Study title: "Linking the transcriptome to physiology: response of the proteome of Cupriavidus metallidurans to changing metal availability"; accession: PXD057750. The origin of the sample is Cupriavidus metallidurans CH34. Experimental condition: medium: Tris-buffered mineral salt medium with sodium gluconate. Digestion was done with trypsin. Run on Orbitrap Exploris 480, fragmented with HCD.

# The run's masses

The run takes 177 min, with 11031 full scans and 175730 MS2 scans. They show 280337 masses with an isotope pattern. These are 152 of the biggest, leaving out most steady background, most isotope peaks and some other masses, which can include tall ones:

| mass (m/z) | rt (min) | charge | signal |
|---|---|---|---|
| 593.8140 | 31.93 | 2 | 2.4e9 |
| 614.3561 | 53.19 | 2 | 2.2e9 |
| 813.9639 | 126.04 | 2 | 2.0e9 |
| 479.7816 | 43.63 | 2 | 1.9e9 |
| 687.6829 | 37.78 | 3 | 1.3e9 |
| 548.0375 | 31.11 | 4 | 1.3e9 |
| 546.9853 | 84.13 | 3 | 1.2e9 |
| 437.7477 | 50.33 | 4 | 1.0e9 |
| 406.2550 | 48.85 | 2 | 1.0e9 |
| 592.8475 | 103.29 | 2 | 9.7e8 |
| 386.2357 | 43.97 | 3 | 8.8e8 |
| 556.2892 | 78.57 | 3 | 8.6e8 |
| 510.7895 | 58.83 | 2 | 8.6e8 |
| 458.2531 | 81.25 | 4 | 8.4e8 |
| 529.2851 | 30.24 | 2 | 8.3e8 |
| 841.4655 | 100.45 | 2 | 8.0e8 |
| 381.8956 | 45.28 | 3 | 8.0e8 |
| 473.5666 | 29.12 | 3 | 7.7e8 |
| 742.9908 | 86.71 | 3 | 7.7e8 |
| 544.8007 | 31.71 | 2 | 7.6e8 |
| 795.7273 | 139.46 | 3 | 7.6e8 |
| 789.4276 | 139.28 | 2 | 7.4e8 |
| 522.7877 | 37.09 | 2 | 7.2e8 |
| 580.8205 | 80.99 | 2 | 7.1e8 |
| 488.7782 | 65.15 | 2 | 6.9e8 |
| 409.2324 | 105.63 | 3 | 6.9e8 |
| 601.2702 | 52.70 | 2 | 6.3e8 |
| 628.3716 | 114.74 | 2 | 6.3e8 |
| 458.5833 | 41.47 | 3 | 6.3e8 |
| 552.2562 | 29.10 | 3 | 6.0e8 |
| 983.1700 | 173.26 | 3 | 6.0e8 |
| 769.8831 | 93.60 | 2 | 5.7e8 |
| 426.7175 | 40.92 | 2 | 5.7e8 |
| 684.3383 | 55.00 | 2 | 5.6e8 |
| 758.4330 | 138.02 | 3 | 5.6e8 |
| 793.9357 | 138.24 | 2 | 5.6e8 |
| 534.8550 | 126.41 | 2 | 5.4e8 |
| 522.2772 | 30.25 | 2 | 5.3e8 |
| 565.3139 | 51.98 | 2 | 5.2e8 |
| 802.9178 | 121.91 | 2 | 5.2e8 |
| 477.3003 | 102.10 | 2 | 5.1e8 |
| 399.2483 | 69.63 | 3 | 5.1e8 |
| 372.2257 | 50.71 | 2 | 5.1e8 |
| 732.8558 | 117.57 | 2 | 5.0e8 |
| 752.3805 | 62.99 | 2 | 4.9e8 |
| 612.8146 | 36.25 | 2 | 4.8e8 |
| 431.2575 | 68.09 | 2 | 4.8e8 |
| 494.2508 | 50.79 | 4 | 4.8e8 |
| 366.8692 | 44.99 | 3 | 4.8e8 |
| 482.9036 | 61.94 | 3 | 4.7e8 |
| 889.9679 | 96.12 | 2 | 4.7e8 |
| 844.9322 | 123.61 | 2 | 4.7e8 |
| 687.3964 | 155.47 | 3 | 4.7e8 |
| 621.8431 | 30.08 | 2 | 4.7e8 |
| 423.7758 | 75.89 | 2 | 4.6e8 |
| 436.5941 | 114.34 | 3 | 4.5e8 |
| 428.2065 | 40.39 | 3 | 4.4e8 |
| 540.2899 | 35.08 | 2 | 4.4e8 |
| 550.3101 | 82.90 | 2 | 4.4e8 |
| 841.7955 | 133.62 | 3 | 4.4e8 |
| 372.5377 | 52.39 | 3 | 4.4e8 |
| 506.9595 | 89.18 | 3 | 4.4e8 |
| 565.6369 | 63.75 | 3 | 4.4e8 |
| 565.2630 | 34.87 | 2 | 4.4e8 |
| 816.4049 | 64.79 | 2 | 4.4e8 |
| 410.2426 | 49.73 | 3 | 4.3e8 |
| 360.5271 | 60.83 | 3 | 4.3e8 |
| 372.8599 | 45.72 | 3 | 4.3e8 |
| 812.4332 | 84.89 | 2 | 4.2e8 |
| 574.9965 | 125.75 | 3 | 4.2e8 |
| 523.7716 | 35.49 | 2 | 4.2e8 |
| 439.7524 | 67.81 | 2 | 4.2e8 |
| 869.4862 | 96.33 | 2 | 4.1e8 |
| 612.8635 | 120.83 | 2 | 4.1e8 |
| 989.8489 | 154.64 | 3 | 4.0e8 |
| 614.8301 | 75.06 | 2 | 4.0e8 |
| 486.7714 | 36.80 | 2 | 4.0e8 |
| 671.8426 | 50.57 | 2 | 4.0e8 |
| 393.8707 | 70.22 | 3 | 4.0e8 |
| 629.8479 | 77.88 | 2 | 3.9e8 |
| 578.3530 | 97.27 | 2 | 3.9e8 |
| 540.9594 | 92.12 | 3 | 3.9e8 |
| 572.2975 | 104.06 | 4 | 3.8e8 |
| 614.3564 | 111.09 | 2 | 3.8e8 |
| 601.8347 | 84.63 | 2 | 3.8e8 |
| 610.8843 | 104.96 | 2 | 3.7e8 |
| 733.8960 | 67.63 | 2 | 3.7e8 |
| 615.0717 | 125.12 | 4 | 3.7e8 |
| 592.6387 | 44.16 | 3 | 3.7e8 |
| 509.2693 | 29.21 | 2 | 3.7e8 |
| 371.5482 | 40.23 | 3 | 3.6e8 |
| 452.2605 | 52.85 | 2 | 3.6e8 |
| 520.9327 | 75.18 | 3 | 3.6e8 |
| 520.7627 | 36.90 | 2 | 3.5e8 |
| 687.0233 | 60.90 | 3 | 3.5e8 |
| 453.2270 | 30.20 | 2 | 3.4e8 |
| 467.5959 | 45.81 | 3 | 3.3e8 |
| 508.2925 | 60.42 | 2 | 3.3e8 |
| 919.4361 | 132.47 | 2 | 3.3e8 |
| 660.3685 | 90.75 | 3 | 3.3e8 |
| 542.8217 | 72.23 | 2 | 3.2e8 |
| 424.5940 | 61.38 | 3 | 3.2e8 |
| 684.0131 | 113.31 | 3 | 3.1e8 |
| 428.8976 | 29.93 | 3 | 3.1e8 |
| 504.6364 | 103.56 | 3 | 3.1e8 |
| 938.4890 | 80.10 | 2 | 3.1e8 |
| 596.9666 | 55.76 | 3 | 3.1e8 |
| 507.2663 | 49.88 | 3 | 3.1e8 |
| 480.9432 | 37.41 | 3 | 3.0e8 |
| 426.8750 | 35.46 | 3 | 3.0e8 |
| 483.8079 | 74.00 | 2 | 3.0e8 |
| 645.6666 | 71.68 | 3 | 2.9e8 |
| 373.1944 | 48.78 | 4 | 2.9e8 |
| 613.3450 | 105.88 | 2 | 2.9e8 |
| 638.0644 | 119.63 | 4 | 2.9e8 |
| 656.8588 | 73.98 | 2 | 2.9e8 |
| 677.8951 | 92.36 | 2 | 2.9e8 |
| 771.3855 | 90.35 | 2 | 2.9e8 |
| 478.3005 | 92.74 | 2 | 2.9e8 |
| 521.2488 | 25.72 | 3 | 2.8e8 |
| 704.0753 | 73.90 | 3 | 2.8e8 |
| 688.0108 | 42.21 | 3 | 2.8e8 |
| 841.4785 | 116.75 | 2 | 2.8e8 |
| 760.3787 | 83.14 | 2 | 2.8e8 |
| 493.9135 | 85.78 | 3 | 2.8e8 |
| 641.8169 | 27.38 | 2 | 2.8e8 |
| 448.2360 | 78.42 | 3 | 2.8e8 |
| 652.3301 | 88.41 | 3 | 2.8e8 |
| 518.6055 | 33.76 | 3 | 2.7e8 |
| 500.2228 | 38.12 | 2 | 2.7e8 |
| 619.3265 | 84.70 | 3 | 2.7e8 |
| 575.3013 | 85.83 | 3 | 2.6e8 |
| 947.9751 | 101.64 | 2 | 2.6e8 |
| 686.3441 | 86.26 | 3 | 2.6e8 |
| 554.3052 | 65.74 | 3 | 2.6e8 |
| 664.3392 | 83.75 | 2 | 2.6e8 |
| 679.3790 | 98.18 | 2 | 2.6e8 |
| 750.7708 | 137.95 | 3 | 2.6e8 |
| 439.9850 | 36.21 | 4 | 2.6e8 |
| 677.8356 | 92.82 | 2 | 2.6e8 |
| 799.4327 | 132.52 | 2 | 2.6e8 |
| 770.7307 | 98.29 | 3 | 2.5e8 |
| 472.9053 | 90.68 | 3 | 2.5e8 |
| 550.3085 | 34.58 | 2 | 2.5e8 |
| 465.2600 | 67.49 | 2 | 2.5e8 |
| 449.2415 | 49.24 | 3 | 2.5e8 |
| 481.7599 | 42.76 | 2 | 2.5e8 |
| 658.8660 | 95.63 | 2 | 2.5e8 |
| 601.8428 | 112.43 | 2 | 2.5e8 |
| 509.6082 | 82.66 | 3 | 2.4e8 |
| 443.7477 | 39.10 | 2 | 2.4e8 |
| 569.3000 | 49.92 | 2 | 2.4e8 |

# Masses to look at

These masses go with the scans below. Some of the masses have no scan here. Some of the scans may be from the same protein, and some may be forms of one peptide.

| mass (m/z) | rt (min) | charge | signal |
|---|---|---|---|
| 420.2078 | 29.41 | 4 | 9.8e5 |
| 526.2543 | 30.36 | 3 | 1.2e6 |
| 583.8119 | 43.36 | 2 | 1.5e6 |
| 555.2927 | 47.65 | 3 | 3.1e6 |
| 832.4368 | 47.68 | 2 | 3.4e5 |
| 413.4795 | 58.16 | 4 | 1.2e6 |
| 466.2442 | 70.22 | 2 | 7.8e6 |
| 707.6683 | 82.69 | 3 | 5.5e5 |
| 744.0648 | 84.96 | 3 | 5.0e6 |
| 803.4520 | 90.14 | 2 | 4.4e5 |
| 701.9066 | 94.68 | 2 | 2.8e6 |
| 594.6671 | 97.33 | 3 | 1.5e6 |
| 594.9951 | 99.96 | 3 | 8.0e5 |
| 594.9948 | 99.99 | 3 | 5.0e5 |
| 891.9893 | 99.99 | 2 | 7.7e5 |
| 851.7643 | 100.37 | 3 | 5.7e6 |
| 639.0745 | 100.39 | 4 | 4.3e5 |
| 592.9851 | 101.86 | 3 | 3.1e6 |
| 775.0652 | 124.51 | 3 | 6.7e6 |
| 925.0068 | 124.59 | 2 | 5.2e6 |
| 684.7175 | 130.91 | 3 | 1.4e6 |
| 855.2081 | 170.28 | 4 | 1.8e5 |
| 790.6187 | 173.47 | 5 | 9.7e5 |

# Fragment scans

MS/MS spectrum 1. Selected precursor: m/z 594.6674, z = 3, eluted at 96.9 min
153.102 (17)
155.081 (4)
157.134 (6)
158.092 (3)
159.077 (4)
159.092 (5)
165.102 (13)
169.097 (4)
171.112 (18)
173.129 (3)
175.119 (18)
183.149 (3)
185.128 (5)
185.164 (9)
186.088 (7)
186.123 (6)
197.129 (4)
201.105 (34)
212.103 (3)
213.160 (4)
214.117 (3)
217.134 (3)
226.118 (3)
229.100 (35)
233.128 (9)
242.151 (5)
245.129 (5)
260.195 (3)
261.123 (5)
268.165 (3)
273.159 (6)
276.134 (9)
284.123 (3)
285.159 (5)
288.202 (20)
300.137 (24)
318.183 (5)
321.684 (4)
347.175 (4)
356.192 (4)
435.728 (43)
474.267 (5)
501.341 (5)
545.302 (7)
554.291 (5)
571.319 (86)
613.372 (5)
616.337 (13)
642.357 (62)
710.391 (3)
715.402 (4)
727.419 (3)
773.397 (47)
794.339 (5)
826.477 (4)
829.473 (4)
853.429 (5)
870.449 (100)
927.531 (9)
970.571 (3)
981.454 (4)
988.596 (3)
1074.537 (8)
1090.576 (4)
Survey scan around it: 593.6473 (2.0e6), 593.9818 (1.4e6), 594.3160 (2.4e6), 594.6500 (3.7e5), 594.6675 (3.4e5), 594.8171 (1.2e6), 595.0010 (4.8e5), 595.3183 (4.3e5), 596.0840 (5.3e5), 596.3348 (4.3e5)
Likeliest peptide: IVLSGGLNAQNVAGAIER, tentative
Assigned peaks: [(175.119, "y1 +R"), (545.302, "y5"), (273.159, "y5^2"), (616.337, "y6 +A"), (715.402, "y7 +V"), (213.160, "b2 +IV"), (158.092, "y1-NH3"), (185.164, "a2")]
Probable co-eluting peptide: LGFPMAPGELR (2+), giving b2 171.112, y2 288.202, b3 318.183, y4 474.267, y5 571.319, y6 642.357, y7 773.397, y8 870.449, y10 1074.537

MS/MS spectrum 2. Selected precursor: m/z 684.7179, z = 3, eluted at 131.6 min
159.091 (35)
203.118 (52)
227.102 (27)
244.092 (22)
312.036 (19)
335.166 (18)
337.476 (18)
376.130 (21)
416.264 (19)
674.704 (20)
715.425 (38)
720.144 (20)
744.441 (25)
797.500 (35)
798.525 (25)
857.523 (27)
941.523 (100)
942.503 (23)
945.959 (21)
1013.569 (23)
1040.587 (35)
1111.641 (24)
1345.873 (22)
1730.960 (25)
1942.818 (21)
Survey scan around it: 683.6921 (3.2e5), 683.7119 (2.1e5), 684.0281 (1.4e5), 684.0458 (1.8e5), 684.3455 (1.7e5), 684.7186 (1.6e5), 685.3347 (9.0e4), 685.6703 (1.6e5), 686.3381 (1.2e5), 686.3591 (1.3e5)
Likeliest peptide: FLRPVALQDAPEWLLQR, fairly confident
Assigned peaks: [(416.264, "y3 +LQR"), (715.425, "y5 +WL"), (941.523, "y7 +PE"), (797.500, "b7"), (1040.587, "b9 +QD"), (1111.641, "b10 +A"), (159.091, "imm W")]

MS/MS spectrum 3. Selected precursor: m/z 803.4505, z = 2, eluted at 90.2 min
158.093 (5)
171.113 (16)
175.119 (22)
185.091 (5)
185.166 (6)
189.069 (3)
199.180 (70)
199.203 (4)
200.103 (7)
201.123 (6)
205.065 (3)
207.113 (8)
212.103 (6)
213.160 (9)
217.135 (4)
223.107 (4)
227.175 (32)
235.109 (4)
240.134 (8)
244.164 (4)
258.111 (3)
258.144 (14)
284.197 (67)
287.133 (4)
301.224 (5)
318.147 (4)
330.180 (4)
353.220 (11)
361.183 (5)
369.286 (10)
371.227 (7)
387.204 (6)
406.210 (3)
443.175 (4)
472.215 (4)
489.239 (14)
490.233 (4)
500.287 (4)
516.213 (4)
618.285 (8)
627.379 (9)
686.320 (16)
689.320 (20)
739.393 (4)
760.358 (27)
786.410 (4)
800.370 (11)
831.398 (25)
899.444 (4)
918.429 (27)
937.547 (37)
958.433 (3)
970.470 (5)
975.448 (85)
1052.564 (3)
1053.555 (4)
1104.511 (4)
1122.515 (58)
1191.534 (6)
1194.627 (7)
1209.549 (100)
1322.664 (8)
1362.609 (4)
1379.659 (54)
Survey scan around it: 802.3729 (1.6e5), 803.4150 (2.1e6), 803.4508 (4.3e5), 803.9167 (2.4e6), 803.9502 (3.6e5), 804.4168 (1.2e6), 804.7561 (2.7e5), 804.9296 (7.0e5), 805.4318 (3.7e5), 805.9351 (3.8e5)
Likeliest peptide: VLAQAADPNVPLLER, tentative
Assigned peaks: [(175.119, "y1 +R"), (627.379, "y5"), (937.547, "y8 +PNV"), (1052.564, "y9 +D"), (1194.627, "y11 +AA"), (213.160, "b2 +VL"), (284.197, "b3 +A"), (158.093, "y1-NH3"), (287.133, "y2-NH3"), (185.166, "a2")]
Probable co-eluting peptide: LIGLSFGSAAAEQGER (2+), giving b2 227.175, y3 361.183, y4 489.239, y5 618.285, y6 689.320, y7 760.358, y8 831.398, y9 918.429, y10 975.448, y11 1122.515, y12 1209.549, y14 1379.659

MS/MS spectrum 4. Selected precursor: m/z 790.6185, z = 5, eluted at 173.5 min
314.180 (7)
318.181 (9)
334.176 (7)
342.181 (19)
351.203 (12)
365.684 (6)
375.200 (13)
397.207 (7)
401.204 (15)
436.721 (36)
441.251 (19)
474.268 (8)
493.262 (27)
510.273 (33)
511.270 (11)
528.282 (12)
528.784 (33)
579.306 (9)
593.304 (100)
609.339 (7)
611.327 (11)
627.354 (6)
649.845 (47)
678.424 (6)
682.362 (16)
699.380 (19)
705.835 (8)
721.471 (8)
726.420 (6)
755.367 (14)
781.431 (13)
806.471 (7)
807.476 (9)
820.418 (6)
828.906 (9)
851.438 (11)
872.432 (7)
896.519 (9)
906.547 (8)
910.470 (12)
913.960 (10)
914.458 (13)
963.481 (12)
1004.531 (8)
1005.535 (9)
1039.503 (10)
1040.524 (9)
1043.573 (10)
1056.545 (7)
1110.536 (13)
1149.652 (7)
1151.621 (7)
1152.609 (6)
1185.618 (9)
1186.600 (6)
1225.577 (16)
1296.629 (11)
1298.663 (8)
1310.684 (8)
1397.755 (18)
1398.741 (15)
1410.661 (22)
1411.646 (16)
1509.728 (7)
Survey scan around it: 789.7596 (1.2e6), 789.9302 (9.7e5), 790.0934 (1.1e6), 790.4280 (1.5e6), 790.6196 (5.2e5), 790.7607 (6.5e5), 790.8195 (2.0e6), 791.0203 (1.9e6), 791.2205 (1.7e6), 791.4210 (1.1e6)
Likeliest peptide: HVDVAHAAALAELVPPFVSVVGLFVNADAEEVAHVAER, confident
Assigned peaks: [(375.200, "y3 +AER"), (474.268, "y4 +V"), (611.327, "y5 +H"), (682.362, "y6 +A"), (781.431, "y7 +V"), (910.470, "y8 +E"), (1039.503, "y9 +E"), (1110.536, "y10 +A"), (1225.577, "y11 +D"), (1296.629, "y12 +A"), (1410.661, "y13 +N"), (705.835, "y13^2"), (1509.728, "y14 +V"), (755.367, "y14^2"), (828.906, "y15^2 +F"), (913.960, "y17^2 +GL"), (963.481, "y18^2 +V"), (851.438, "y24^3"), (365.684, "b7^2"), (401.204, "b8^2 +A"), (872.432, "b9 +A"), (436.721, "b9^2"), (493.262, "b10^2 +L"), (1056.545, "b11 +A"), (528.784, "b11^2"), (1185.618, "b12 +E"), (593.304, "b12^2"), (1298.663, "b13 +L"), (649.845, "b13^2"), (1397.755, "b14 +V"), (699.380, "b14^2"), (318.181, "int(GLF)"), (334.176, "int(FVS)"), (342.181, "int(PPF)"), (441.251, "int(VPPF)"), (528.282, "int(PPFVS)"), (914.458, "y17^2+i")]

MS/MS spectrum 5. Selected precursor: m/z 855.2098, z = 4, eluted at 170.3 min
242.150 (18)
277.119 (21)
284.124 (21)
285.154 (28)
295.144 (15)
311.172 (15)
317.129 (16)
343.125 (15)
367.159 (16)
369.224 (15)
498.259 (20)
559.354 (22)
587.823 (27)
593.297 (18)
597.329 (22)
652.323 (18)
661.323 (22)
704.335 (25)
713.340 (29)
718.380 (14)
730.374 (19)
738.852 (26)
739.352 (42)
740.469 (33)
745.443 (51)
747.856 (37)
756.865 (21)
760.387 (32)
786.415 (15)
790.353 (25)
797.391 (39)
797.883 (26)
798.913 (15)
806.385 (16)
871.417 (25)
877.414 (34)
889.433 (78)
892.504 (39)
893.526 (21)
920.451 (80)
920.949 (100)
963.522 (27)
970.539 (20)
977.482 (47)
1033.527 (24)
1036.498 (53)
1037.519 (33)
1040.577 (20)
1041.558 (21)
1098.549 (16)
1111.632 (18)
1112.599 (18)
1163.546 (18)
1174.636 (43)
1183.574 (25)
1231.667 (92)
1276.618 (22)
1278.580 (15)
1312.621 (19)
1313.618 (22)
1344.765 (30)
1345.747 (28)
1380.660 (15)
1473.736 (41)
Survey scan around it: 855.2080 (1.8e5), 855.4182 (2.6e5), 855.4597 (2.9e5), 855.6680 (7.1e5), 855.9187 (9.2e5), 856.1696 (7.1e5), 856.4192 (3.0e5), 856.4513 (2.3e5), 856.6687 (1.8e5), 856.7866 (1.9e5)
Likeliest peptide: DVLLHHPYESFSSVLDLLQLAANDPNVVAIK, fairly confident
Assigned peaks: [(740.469, "y7"), (1040.577, "y10 +AND"), (1111.632, "y11 +A"), (713.340, "b12^2"), (756.865, "b13^2 +S"), (806.385, "b14^2 +V"), (920.451, "b16^2 +LD"), (1033.527, "b18^2 +LL"), (704.335, "b12-H2O^2"), (747.856, "b13-H2O^2"), (797.391, "b14-H2O^2"), (920.949, "b16^2+i")]
Probable co-eluting peptide: VPDATLYEFFETESEGC(cam)VLGPNAFSVAELVK (4+), giving b6 597.329, y7 745.443, b7 760.387, b8 889.433, b9 1036.498, b10 1183.574, y12 1231.667, b11 1312.621

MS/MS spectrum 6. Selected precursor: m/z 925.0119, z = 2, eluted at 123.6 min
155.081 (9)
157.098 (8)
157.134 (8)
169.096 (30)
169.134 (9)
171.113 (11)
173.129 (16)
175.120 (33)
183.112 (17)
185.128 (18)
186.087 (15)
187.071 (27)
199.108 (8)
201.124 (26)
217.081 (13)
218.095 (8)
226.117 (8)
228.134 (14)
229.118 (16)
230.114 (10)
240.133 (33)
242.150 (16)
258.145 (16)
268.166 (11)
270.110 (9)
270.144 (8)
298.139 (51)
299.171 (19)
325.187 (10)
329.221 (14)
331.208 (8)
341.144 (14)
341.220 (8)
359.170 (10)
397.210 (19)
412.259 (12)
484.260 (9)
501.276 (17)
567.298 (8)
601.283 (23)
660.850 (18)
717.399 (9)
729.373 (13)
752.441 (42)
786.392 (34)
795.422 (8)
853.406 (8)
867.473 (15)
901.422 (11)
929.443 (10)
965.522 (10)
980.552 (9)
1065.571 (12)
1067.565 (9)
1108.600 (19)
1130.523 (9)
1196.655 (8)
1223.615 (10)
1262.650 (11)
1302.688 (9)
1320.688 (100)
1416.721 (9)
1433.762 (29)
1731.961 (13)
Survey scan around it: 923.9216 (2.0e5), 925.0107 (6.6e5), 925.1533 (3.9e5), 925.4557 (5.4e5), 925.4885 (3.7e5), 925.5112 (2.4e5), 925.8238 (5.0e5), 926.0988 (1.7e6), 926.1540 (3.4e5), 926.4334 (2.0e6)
Likeliest peptide: none found

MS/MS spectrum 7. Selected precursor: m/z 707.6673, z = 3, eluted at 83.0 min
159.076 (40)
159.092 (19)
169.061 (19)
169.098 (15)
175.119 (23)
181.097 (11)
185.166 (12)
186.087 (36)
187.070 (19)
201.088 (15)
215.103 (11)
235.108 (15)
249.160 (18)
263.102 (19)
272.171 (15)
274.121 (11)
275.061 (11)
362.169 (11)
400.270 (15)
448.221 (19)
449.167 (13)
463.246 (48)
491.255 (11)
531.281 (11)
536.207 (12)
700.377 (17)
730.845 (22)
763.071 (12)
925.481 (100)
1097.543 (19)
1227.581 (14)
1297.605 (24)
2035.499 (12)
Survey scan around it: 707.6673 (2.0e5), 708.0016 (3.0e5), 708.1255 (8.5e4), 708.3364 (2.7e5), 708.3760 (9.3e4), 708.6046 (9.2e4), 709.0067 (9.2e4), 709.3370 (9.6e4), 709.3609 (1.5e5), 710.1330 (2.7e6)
Likeliest peptide: DAFDVLYAEGDPQGQDRPK, fairly confident
Assigned peaks: [(400.270, "y3 +RPK"), (700.377, "y6 +GQD"), (925.481, "y8 +PQ"), (463.246, "y8^2"), (1097.543, "y10 +GD"), (1297.605, "y12 +AE"), (730.845, "y13^2 +Y"), (187.070, "b2 +DA"), (449.167, "b4 +FD"), (169.061, "b2-H2O"), (159.076, "a2"), (186.087, "int(QG)"), (201.088, "int(AE)"), (215.103, "int(DV)"), (235.108, "int(YA)"), (263.102, "int(FD)"), (362.169, "int(FDV)")]

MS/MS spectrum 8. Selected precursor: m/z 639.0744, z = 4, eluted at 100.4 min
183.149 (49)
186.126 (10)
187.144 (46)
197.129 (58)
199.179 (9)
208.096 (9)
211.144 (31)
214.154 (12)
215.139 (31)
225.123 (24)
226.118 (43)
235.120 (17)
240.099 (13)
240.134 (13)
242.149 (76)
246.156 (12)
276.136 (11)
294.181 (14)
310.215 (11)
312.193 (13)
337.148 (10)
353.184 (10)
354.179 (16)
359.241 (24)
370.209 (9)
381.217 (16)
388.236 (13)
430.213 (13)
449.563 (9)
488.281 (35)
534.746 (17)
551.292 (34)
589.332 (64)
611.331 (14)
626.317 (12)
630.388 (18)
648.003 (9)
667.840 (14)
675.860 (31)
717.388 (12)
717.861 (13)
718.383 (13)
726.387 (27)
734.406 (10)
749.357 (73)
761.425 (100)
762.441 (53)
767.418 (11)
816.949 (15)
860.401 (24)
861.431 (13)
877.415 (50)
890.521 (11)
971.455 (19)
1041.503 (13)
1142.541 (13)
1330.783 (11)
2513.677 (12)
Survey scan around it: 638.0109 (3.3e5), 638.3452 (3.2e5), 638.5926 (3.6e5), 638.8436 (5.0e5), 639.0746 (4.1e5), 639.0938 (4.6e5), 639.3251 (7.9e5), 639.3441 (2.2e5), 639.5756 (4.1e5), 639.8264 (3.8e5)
Likeliest peptide: VPLTLLQFHGDETPQQC(cam)TEIAR, confident
Assigned peaks: [(246.156, "y2 +AR"), (359.241, "y3 +I"), (488.281, "y4 +E"), (589.332, "y5 +T"), (749.357, "y6 +C(cam)"), (877.415, "y7 +Q"), (197.129, "b2 +VP"), (310.215, "b3 +L"), (611.331, "b11^2"), (675.860, "b12^2 +E"), (726.387, "b13^2 +T"), (860.401, "y7-NH3"), (430.213, "y7-H2O^2"), (717.388, "b13-H2O^2"), (717.861, "b13-NH3^2"), (294.181, "int(PLT-H2O)"), (312.193, "int(PLT)"), (354.179, "int(PQQ)")]

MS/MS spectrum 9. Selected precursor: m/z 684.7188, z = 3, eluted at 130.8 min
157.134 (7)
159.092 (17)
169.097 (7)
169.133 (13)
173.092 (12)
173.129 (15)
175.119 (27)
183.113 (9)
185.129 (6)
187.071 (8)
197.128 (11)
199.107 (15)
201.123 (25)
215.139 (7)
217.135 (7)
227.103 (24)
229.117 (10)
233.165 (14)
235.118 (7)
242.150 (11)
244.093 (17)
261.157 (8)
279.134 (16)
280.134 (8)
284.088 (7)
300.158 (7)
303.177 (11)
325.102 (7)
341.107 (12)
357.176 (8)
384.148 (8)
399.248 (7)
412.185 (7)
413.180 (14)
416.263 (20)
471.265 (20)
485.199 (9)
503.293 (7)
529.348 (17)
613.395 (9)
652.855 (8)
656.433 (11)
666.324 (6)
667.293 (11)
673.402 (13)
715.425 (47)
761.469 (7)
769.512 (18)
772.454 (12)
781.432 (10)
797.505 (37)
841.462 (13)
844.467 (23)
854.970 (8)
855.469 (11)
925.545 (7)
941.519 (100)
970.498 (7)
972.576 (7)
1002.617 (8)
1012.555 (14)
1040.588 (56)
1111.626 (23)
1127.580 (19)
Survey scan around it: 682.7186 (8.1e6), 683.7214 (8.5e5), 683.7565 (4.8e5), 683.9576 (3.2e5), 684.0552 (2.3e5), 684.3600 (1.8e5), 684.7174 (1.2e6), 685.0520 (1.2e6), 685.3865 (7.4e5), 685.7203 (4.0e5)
The same precursor as scan 2. Shared peaks include that scan's b7, b9, b10, y3, y5 and y7.
Likeliest peptide: FLRPVALQDAPEWLLQR, confident
Assigned peaks: [(175.119, "y1 +R"), (303.177, "y2 +Q"), (416.263, "y3 +L"), (529.348, "y4 +L"), (715.425, "y5 +W"), (844.467, "y6 +E"), (941.519, "y7 +P"), (471.265, "y7^2"), (1012.555, "y8 +A"), (1127.580, "y9 +D"), (261.157, "b2 +FL"), (797.505, "b7"), (399.248, "b7^2"), (1040.588, "b9 +QD"), (1111.626, "b10 +A"), (233.165, "a2"), (769.512, "a7"), (157.134, "int(AL-CO)"), (169.097, "int(AP)"), (169.133, "int(PV-CO)"), (185.129, "int(AL)"), (187.071, "int(DA)"), (197.128, "int(PV)"), (199.107, "int(PE-CO)"), (227.103, "int(PE)"), (242.150, "int(LQ)"), (244.093, "int(QD)"), (357.176, "int(LQD)"), (412.185, "int(QDAP)"), (413.180, "int(PEW)"), (159.092, "imm W")]

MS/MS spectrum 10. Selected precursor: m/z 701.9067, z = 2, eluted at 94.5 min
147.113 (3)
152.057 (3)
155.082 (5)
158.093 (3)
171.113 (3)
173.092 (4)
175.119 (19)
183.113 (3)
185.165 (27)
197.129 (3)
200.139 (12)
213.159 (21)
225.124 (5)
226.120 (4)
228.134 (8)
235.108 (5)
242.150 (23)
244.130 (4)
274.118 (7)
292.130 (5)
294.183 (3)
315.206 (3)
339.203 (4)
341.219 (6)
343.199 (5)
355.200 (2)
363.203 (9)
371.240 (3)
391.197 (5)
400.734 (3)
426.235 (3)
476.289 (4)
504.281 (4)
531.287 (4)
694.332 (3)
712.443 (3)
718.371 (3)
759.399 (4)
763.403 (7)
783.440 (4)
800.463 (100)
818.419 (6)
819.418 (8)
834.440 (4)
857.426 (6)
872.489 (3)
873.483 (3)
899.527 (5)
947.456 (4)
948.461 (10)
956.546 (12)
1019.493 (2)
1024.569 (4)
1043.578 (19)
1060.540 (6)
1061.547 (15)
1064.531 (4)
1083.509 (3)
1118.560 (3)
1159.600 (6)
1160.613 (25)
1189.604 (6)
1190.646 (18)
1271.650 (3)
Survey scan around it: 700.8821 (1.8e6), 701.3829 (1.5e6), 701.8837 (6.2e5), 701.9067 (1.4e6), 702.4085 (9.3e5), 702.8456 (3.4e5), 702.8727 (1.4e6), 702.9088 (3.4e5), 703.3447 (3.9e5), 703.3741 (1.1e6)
Likeliest peptide: VLFSGVPTGVAVTR, fairly confident
Assigned peaks: [(175.119, "y1 +R"), (800.463, "y8"), (400.734, "y8^2"), (899.527, "y9 +V"), (956.546, "y10 +G"), (1043.578, "y11 +S"), (1190.646, "y12 +F"), (213.159, "b2 +VL"), (504.281, "b5 +FSG"), (158.093, "y1-NH3"), (343.199, "y7-H2O^2"), (783.440, "b8-H2O"), (185.165, "a2"), (476.289, "a5"), (171.113, "int(VA)"), (197.129, "int(VP)"), (226.120, "int(SGV-H2O)"), (228.134, "int(GVA)"), (235.108, "int(FS)"), (244.130, "int(SGV)"), (274.118, "int(FSG-H2O)"), (292.130, "int(FSG)"), (391.197, "int(FSGV)"), (426.235, "int(PTGVA)")]

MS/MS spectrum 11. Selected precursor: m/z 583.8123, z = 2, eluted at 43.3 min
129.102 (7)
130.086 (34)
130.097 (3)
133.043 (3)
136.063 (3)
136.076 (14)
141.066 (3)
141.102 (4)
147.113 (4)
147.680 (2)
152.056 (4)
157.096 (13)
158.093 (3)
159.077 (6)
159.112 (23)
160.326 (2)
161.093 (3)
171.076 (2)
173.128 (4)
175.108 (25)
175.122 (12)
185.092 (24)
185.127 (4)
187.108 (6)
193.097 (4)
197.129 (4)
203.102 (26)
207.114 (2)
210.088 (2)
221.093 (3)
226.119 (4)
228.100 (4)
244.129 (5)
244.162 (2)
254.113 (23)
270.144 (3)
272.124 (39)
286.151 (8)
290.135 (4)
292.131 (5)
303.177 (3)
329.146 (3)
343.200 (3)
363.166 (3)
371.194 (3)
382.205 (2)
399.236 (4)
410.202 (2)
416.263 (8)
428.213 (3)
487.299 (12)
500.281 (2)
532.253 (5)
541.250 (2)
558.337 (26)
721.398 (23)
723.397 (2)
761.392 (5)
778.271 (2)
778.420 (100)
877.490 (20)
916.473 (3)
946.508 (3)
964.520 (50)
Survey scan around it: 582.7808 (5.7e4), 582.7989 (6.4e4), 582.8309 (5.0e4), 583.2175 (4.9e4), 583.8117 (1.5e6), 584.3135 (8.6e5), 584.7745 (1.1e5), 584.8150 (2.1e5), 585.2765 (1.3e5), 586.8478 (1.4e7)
Likeliest peptide: TTSVGYAALQR, confident
Assigned peaks: [(175.122, "y1 +R"), (303.177, "y2 +Q"), (416.263, "y3 +L"), (487.299, "y4 +A"), (558.337, "y5 +A"), (721.398, "y6 +Y"), (778.420, "y7 +G"), (877.490, "y8 +V"), (964.520, "y9 +S"), (203.102, "b2 +TT"), (290.135, "b3 +S"), (158.093, "y1-NH3"), (286.151, "y2-NH3"), (399.236, "y3-NH3"), (761.392, "y7-NH3"), (946.508, "y9-H2O"), (185.092, "b2-H2O"), (272.124, "b3-H2O"), (371.194, "b4-H2O"), (428.213, "b5-H2O"), (175.108, "a2"), (129.102, "int(VG-CO)"), (157.096, "int(VG)"), (159.112, "int(SV-CO)"), (185.127, "int(AL)"), (187.108, "int(SV)"), (193.097, "int(GY-CO)"), (221.093, "int(GY)"), (226.119, "int(SVG-H2O)"), (244.129, "int(SVG)"), (292.131, "int(GYA)"), (363.166, "int(GYAA)"), (136.076, "imm Y")]

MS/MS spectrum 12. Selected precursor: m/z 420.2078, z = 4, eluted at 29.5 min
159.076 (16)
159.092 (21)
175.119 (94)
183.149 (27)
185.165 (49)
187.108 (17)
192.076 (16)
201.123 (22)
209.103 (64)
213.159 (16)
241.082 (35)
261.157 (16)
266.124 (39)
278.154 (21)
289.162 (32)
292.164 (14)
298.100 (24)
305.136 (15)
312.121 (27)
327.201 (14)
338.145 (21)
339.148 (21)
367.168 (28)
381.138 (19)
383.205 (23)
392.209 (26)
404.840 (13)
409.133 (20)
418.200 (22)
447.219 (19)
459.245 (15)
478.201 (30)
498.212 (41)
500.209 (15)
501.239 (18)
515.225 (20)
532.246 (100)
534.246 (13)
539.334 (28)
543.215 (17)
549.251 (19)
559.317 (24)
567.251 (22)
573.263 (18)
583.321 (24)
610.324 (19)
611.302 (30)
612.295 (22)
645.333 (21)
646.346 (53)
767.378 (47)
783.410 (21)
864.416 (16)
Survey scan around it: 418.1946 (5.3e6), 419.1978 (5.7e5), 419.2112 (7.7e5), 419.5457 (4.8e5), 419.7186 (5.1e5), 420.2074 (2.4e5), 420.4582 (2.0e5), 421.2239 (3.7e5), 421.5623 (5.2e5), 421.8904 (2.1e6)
Likeliest peptide: AHEASAAWAHSSPTVR, fairly confident
Assigned peaks: [(175.119, "y1 +R"), (559.317, "y5"), (646.346, "y6 +S"), (783.410, "y7 +H"), (392.209, "y7^2"), (209.103, "b2 +AH"), (338.145, "b3 +E"), (567.251, "b6 +ASA"), (383.205, "y7-H2O^2"), (478.201, "b5-H2O"), (159.092, "imm W")]

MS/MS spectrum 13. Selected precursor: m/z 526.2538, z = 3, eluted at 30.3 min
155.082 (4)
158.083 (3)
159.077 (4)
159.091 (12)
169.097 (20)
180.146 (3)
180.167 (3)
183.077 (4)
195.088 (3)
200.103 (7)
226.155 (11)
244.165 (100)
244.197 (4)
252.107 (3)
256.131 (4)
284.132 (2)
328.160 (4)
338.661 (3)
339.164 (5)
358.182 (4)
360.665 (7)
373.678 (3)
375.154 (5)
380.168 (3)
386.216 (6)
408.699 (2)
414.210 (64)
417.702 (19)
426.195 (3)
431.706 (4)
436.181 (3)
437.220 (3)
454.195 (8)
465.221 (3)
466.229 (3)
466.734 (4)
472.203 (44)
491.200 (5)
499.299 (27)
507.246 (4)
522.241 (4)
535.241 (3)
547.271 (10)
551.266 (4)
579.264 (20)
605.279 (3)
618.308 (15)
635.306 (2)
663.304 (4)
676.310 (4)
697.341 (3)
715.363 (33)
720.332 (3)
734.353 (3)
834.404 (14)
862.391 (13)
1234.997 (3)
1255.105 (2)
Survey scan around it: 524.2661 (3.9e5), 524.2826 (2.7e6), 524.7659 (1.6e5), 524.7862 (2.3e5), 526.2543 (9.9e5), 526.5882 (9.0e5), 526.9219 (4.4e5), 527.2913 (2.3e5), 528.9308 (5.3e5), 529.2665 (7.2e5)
Likeliest peptide: AQQHGGPWPASTDPK, confident
Assigned peaks: [(244.165, "y2 +PK"), (547.271, "y5 +STD"), (618.308, "y6 +A"), (715.363, "y7 +P"), (358.182, "y7^2"), (200.103, "b2 +AQ"), (328.160, "b3 +Q"), (465.221, "b4 +H"), (522.241, "b5 +G"), (579.264, "b6 +G"), (676.310, "b7 +P"), (338.661, "b7^2"), (862.391, "b8 +W"), (431.706, "b8^2"), (226.155, "y2-H2O"), (697.341, "y7-H2O"), (183.077, "b2-NH3"), (551.266, "a6"), (834.404, "a8"), (155.082, "int(GP)"), (159.077, "int(AS)"), (169.097, "int(PA)"), (195.088, "int(HG)"), (252.107, "int(HGG)"), (256.131, "int(PAS)"), (380.168, "int(QHGG)"), (472.203, "int(PASTD)"), (159.091, "imm W")]

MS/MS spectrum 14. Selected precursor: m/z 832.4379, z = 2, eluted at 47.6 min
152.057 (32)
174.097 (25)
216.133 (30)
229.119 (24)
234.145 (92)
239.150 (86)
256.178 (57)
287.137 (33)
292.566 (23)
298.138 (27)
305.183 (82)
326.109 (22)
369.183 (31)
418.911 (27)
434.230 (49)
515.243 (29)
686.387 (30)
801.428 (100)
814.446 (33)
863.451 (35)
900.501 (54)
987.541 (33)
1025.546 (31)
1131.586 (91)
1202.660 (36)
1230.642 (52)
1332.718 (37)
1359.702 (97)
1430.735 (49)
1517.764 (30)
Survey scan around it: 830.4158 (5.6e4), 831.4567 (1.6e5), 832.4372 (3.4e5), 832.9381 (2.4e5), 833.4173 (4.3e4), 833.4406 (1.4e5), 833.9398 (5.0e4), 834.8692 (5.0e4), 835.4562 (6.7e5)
Likeliest peptide: VRPYAVDVSSGVEASK, confident
Assigned peaks: [(234.145, "y2 +SK"), (305.183, "y3 +A"), (434.230, "y4 +E"), (863.451, "y9"), (256.178, "b2 +VR"), (801.428, "b7"), (900.501, "b8 +V"), (987.541, "b9 +S"), (1131.586, "b11 +SG"), (1230.642, "b12 +V"), (1359.702, "b13 +E"), (1430.735, "b14 +A"), (1517.764, "b15 +S"), (216.133, "y2-H2O"), (239.150, "b2-NH3"), (1202.660, "a12"), (229.119, "int(VE)")]

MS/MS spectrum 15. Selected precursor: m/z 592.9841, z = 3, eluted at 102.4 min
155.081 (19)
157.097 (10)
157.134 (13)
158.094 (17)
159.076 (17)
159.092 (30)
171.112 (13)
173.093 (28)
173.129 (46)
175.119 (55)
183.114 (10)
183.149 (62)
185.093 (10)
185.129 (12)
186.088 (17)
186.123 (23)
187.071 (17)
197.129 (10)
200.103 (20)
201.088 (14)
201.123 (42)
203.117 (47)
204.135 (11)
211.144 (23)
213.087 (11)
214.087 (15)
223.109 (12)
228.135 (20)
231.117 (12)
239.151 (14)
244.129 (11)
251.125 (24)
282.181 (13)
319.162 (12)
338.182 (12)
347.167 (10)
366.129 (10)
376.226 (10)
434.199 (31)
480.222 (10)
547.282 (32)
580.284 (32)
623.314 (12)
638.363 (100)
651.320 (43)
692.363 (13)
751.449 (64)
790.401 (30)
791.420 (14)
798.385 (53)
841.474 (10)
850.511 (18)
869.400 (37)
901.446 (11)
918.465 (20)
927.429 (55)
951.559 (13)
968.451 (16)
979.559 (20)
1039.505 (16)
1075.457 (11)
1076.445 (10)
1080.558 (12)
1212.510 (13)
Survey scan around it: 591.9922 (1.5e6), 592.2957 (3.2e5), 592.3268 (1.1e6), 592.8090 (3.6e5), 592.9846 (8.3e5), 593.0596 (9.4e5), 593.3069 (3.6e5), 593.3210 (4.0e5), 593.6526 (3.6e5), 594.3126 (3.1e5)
Likeliest peptide: VRPGLDLVEFANQYR, confident
Assigned peaks: [(175.119, "y1 +R"), (338.182, "y2 +Y"), (580.284, "y4 +NQ"), (651.320, "y5 +A"), (798.385, "y6 +F"), (927.429, "y7 +E"), (638.363, "b6"), (751.449, "b7 +L"), (376.226, "b7^2"), (850.511, "b8 +V"), (979.559, "b9 +E"), (158.094, "y1-NH3"), (239.151, "b2-NH3"), (951.559, "a9")]

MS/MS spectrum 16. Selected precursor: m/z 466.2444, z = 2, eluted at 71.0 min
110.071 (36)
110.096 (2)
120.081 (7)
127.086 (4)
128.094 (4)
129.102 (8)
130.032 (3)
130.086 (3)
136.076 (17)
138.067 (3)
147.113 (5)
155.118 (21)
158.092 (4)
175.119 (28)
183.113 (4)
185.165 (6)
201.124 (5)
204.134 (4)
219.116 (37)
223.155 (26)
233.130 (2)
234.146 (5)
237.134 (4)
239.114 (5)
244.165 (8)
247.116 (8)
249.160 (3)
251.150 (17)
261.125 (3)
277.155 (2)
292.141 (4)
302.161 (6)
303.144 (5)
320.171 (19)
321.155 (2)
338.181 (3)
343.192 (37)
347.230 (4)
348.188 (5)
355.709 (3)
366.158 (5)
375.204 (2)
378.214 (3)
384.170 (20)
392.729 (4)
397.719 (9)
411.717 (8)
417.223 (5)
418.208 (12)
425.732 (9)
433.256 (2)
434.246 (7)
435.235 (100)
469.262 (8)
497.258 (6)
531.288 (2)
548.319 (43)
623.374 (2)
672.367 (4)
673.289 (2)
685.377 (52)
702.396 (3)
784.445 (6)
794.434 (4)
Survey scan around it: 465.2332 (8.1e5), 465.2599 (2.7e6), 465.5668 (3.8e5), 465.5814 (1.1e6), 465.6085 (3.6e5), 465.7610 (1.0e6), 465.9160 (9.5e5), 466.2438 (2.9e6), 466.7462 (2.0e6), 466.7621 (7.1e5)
Likeliest peptide: no reliable match

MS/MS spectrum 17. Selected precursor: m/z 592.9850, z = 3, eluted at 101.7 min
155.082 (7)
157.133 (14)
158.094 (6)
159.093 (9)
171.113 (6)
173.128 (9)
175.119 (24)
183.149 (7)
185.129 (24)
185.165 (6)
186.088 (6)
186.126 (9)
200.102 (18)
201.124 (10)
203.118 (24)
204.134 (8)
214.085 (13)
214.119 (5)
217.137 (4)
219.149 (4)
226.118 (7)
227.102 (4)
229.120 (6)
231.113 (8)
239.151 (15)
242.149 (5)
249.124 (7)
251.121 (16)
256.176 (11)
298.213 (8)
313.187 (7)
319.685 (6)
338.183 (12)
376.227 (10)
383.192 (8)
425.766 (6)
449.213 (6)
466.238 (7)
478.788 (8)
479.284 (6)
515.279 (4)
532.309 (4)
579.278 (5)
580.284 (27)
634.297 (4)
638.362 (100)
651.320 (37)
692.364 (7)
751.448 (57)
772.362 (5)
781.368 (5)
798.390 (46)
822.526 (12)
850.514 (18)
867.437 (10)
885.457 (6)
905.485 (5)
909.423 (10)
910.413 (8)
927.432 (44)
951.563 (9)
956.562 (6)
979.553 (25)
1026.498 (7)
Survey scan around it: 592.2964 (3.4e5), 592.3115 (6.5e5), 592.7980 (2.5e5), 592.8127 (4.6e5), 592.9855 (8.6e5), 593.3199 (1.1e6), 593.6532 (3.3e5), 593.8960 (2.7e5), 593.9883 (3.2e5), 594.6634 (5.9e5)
The same precursor as scan 15. The peaks in common include that scan's b8, b9, y1, y2, y4, y5, y6 and y7.
Likeliest peptide: VRPGLDLVEFANQYR, confident
Assigned peaks: [(175.119, "y1 +R"), (338.183, "y2 +Y"), (466.238, "y3 +Q"), (580.284, "y4 +N"), (651.320, "y5 +A"), (798.390, "y6 +F"), (927.432, "y7 +E"), (1026.498, "y8 +V"), (256.176, "b2 +VR"), (638.362, "b6"), (319.685, "b6^2"), (751.448, "b7 +L"), (376.227, "b7^2"), (850.514, "b8 +V"), (425.766, "b8^2"), (979.553, "b9 +E"), (158.094, "y1-NH3"), (449.213, "y3-NH3"), (634.297, "y5-NH3"), (781.368, "y6-NH3"), (909.423, "y7-H2O"), (910.413, "y7-NH3"), (239.151, "b2-NH3"), (951.563, "a9"), (155.082, "int(PG)"), (171.113, "int(GL)"), (186.088, "int(AN)"), (201.124, "int(LD-CO)"), (229.120, "int(LD)"), (383.192, "int(PGLD)")]

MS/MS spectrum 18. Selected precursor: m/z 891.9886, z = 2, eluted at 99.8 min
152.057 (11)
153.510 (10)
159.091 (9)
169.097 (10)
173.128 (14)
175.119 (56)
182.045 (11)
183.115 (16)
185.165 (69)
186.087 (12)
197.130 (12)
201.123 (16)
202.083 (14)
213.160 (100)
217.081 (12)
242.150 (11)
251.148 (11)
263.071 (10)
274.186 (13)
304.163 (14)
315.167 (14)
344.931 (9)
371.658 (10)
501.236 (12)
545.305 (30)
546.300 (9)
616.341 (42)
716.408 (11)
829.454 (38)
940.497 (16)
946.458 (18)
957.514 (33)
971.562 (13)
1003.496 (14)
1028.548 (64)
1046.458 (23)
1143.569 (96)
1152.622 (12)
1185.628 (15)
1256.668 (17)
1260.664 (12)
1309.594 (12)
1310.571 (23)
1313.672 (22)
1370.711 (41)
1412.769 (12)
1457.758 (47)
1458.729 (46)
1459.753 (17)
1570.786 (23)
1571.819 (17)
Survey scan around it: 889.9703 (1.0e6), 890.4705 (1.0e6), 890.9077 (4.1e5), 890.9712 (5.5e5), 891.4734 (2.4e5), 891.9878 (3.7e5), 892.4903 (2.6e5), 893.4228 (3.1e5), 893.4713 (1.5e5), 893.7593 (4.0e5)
Likeliest peptide: IVLSGGLN(deam)AQNVAGAIER, confident
Assigned peaks: [(175.119, "y1 +R"), (304.163, "y2 +E"), (545.305, "y5 +GAI"), (616.341, "y6 +A"), (829.454, "y8 +NV"), (957.514, "y9 +Q"), (1028.548, "y10 +A"), (1143.569, "y11 +N(deam)"), (1256.668, "y12 +L"), (1313.672, "y13 +G"), (1370.711, "y14 +G"), (1457.758, "y15 +S"), (213.160, "b2 +IV"), (940.497, "y9-NH3"), (185.165, "a2"), (173.128, "int(LS-CO)"), (183.115, "int(LS-H2O)"), (201.123, "int(LS)"), (202.083, "int(SGG)"), (242.150, "int(GAI)"), (315.167, "int(LSGG)")]

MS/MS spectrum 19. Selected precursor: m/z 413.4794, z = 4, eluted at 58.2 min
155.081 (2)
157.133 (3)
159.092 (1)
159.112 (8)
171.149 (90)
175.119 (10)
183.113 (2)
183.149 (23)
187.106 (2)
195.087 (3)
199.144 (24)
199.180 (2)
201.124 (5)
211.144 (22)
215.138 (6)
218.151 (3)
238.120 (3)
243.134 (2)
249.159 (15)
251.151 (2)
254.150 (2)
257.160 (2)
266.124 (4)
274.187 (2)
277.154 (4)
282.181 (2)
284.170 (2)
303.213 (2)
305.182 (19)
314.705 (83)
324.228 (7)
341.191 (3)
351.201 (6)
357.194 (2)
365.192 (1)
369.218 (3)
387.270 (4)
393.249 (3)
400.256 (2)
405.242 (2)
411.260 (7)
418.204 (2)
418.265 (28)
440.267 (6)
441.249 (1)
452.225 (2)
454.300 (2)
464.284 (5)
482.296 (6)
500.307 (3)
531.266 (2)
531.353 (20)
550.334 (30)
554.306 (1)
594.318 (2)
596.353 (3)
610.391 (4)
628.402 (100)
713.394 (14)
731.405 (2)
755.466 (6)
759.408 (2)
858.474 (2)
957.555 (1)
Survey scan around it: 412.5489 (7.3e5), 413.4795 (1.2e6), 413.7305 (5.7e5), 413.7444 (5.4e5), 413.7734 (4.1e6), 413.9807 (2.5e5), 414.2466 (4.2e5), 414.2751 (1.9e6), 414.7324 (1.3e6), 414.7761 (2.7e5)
Likeliest peptide: LESVGAHVVYGVVGHK, fairly confident
Assigned peaks: [(284.170, "y2 +HK"), (341.191, "y3 +G"), (440.267, "y4 +V"), (596.353, "y6 +GV"), (759.408, "y7 +Y"), (858.474, "y8 +V"), (957.555, "y9 +V"), (441.249, "y13^3"), (243.134, "b2 +LE"), (215.138, "a2")]

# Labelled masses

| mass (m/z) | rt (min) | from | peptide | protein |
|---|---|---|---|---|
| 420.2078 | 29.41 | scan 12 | AHEASAAWAHSSPTVR | aldH |
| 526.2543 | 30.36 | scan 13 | AQQHGGPWPASTDPK | aldH |
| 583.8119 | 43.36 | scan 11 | TTSVGYAALQR | aldH |
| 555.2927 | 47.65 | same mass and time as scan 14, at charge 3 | VRPYAVDVSSGVEASK | trpF |
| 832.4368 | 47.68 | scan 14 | VRPYAVDVSSGVEASK | trpF |
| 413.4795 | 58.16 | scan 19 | LESVGAHVVYGVVGHK | ppk |
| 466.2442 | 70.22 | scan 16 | unknown | - |
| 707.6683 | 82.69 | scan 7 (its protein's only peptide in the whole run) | DAFDVLYAEGDPQGQDRPK | Predicted xylanase/chitin deacetylase (Q1LQ08) (rests on one peptide) |
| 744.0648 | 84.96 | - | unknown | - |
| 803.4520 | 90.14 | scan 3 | VLAQAADPNVPLLER (uncertain) | ppk, if the peptide is right |
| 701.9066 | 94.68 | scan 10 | VLFSGVPTGVAVTR | aldH |
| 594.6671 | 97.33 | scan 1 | IVLSGGLNAQNVAGAIER (uncertain) | trpF, if the peptide is right |
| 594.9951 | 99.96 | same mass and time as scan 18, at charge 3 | IVLSGGLN(deam)AQNVAGAIER | trpF |
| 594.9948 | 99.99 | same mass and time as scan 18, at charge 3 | IVLSGGLN(deam)AQNVAGAIER | trpF |
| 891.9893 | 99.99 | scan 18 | IVLSGGLN(deam)AQNVAGAIER | trpF |
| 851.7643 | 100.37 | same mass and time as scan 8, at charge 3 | VPLTLLQFHGDETPQQC(cam)TEIAR | trpF |
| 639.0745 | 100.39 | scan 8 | VPLTLLQFHGDETPQQC(cam)TEIAR | trpF |
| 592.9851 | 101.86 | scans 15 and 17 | VRPGLDLVEFANQYR | trpF |
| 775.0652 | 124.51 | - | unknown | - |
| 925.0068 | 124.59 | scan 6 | unknown | - |
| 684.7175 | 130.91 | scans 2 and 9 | FLRPVALQDAPEWLLQR | aldH |
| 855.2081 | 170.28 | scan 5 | DVLLHHPYESFSSVLDLLQLAANDPNVVAIK | ppk |
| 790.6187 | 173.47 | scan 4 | HVDVAHAAALAELVPPFVSVVGLFVNADAEEVAHVAER | trpF |

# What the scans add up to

- Scans 2, 9, 10, 11, 12 and 13: 5 peptides of 2-ketoglutarate semialdehyde dehydrogenase / NADP-dependent aldehyde dehydrogenase (aldH, Q1LD21). These scans cover residues 41-56 and 438-494 of its 495 residues.
- Scans 4, 8, 14, 15, 17 and 18: 5 peptides of N-(5'-phosphoribosyl)anthranilate isomerase (trpF, Q1LKI1). These scans cover residues 42-101, 113-127 and 173-206 of its 231 residues. Scan 1 may belong here too.
- Scans 5 and 19: 2 peptides of Polyphosphate kinase (ppk, Q1LLB9). These scans cover residues 342-372 and 420-435 of its 693 residues. Scan 3 may belong here too.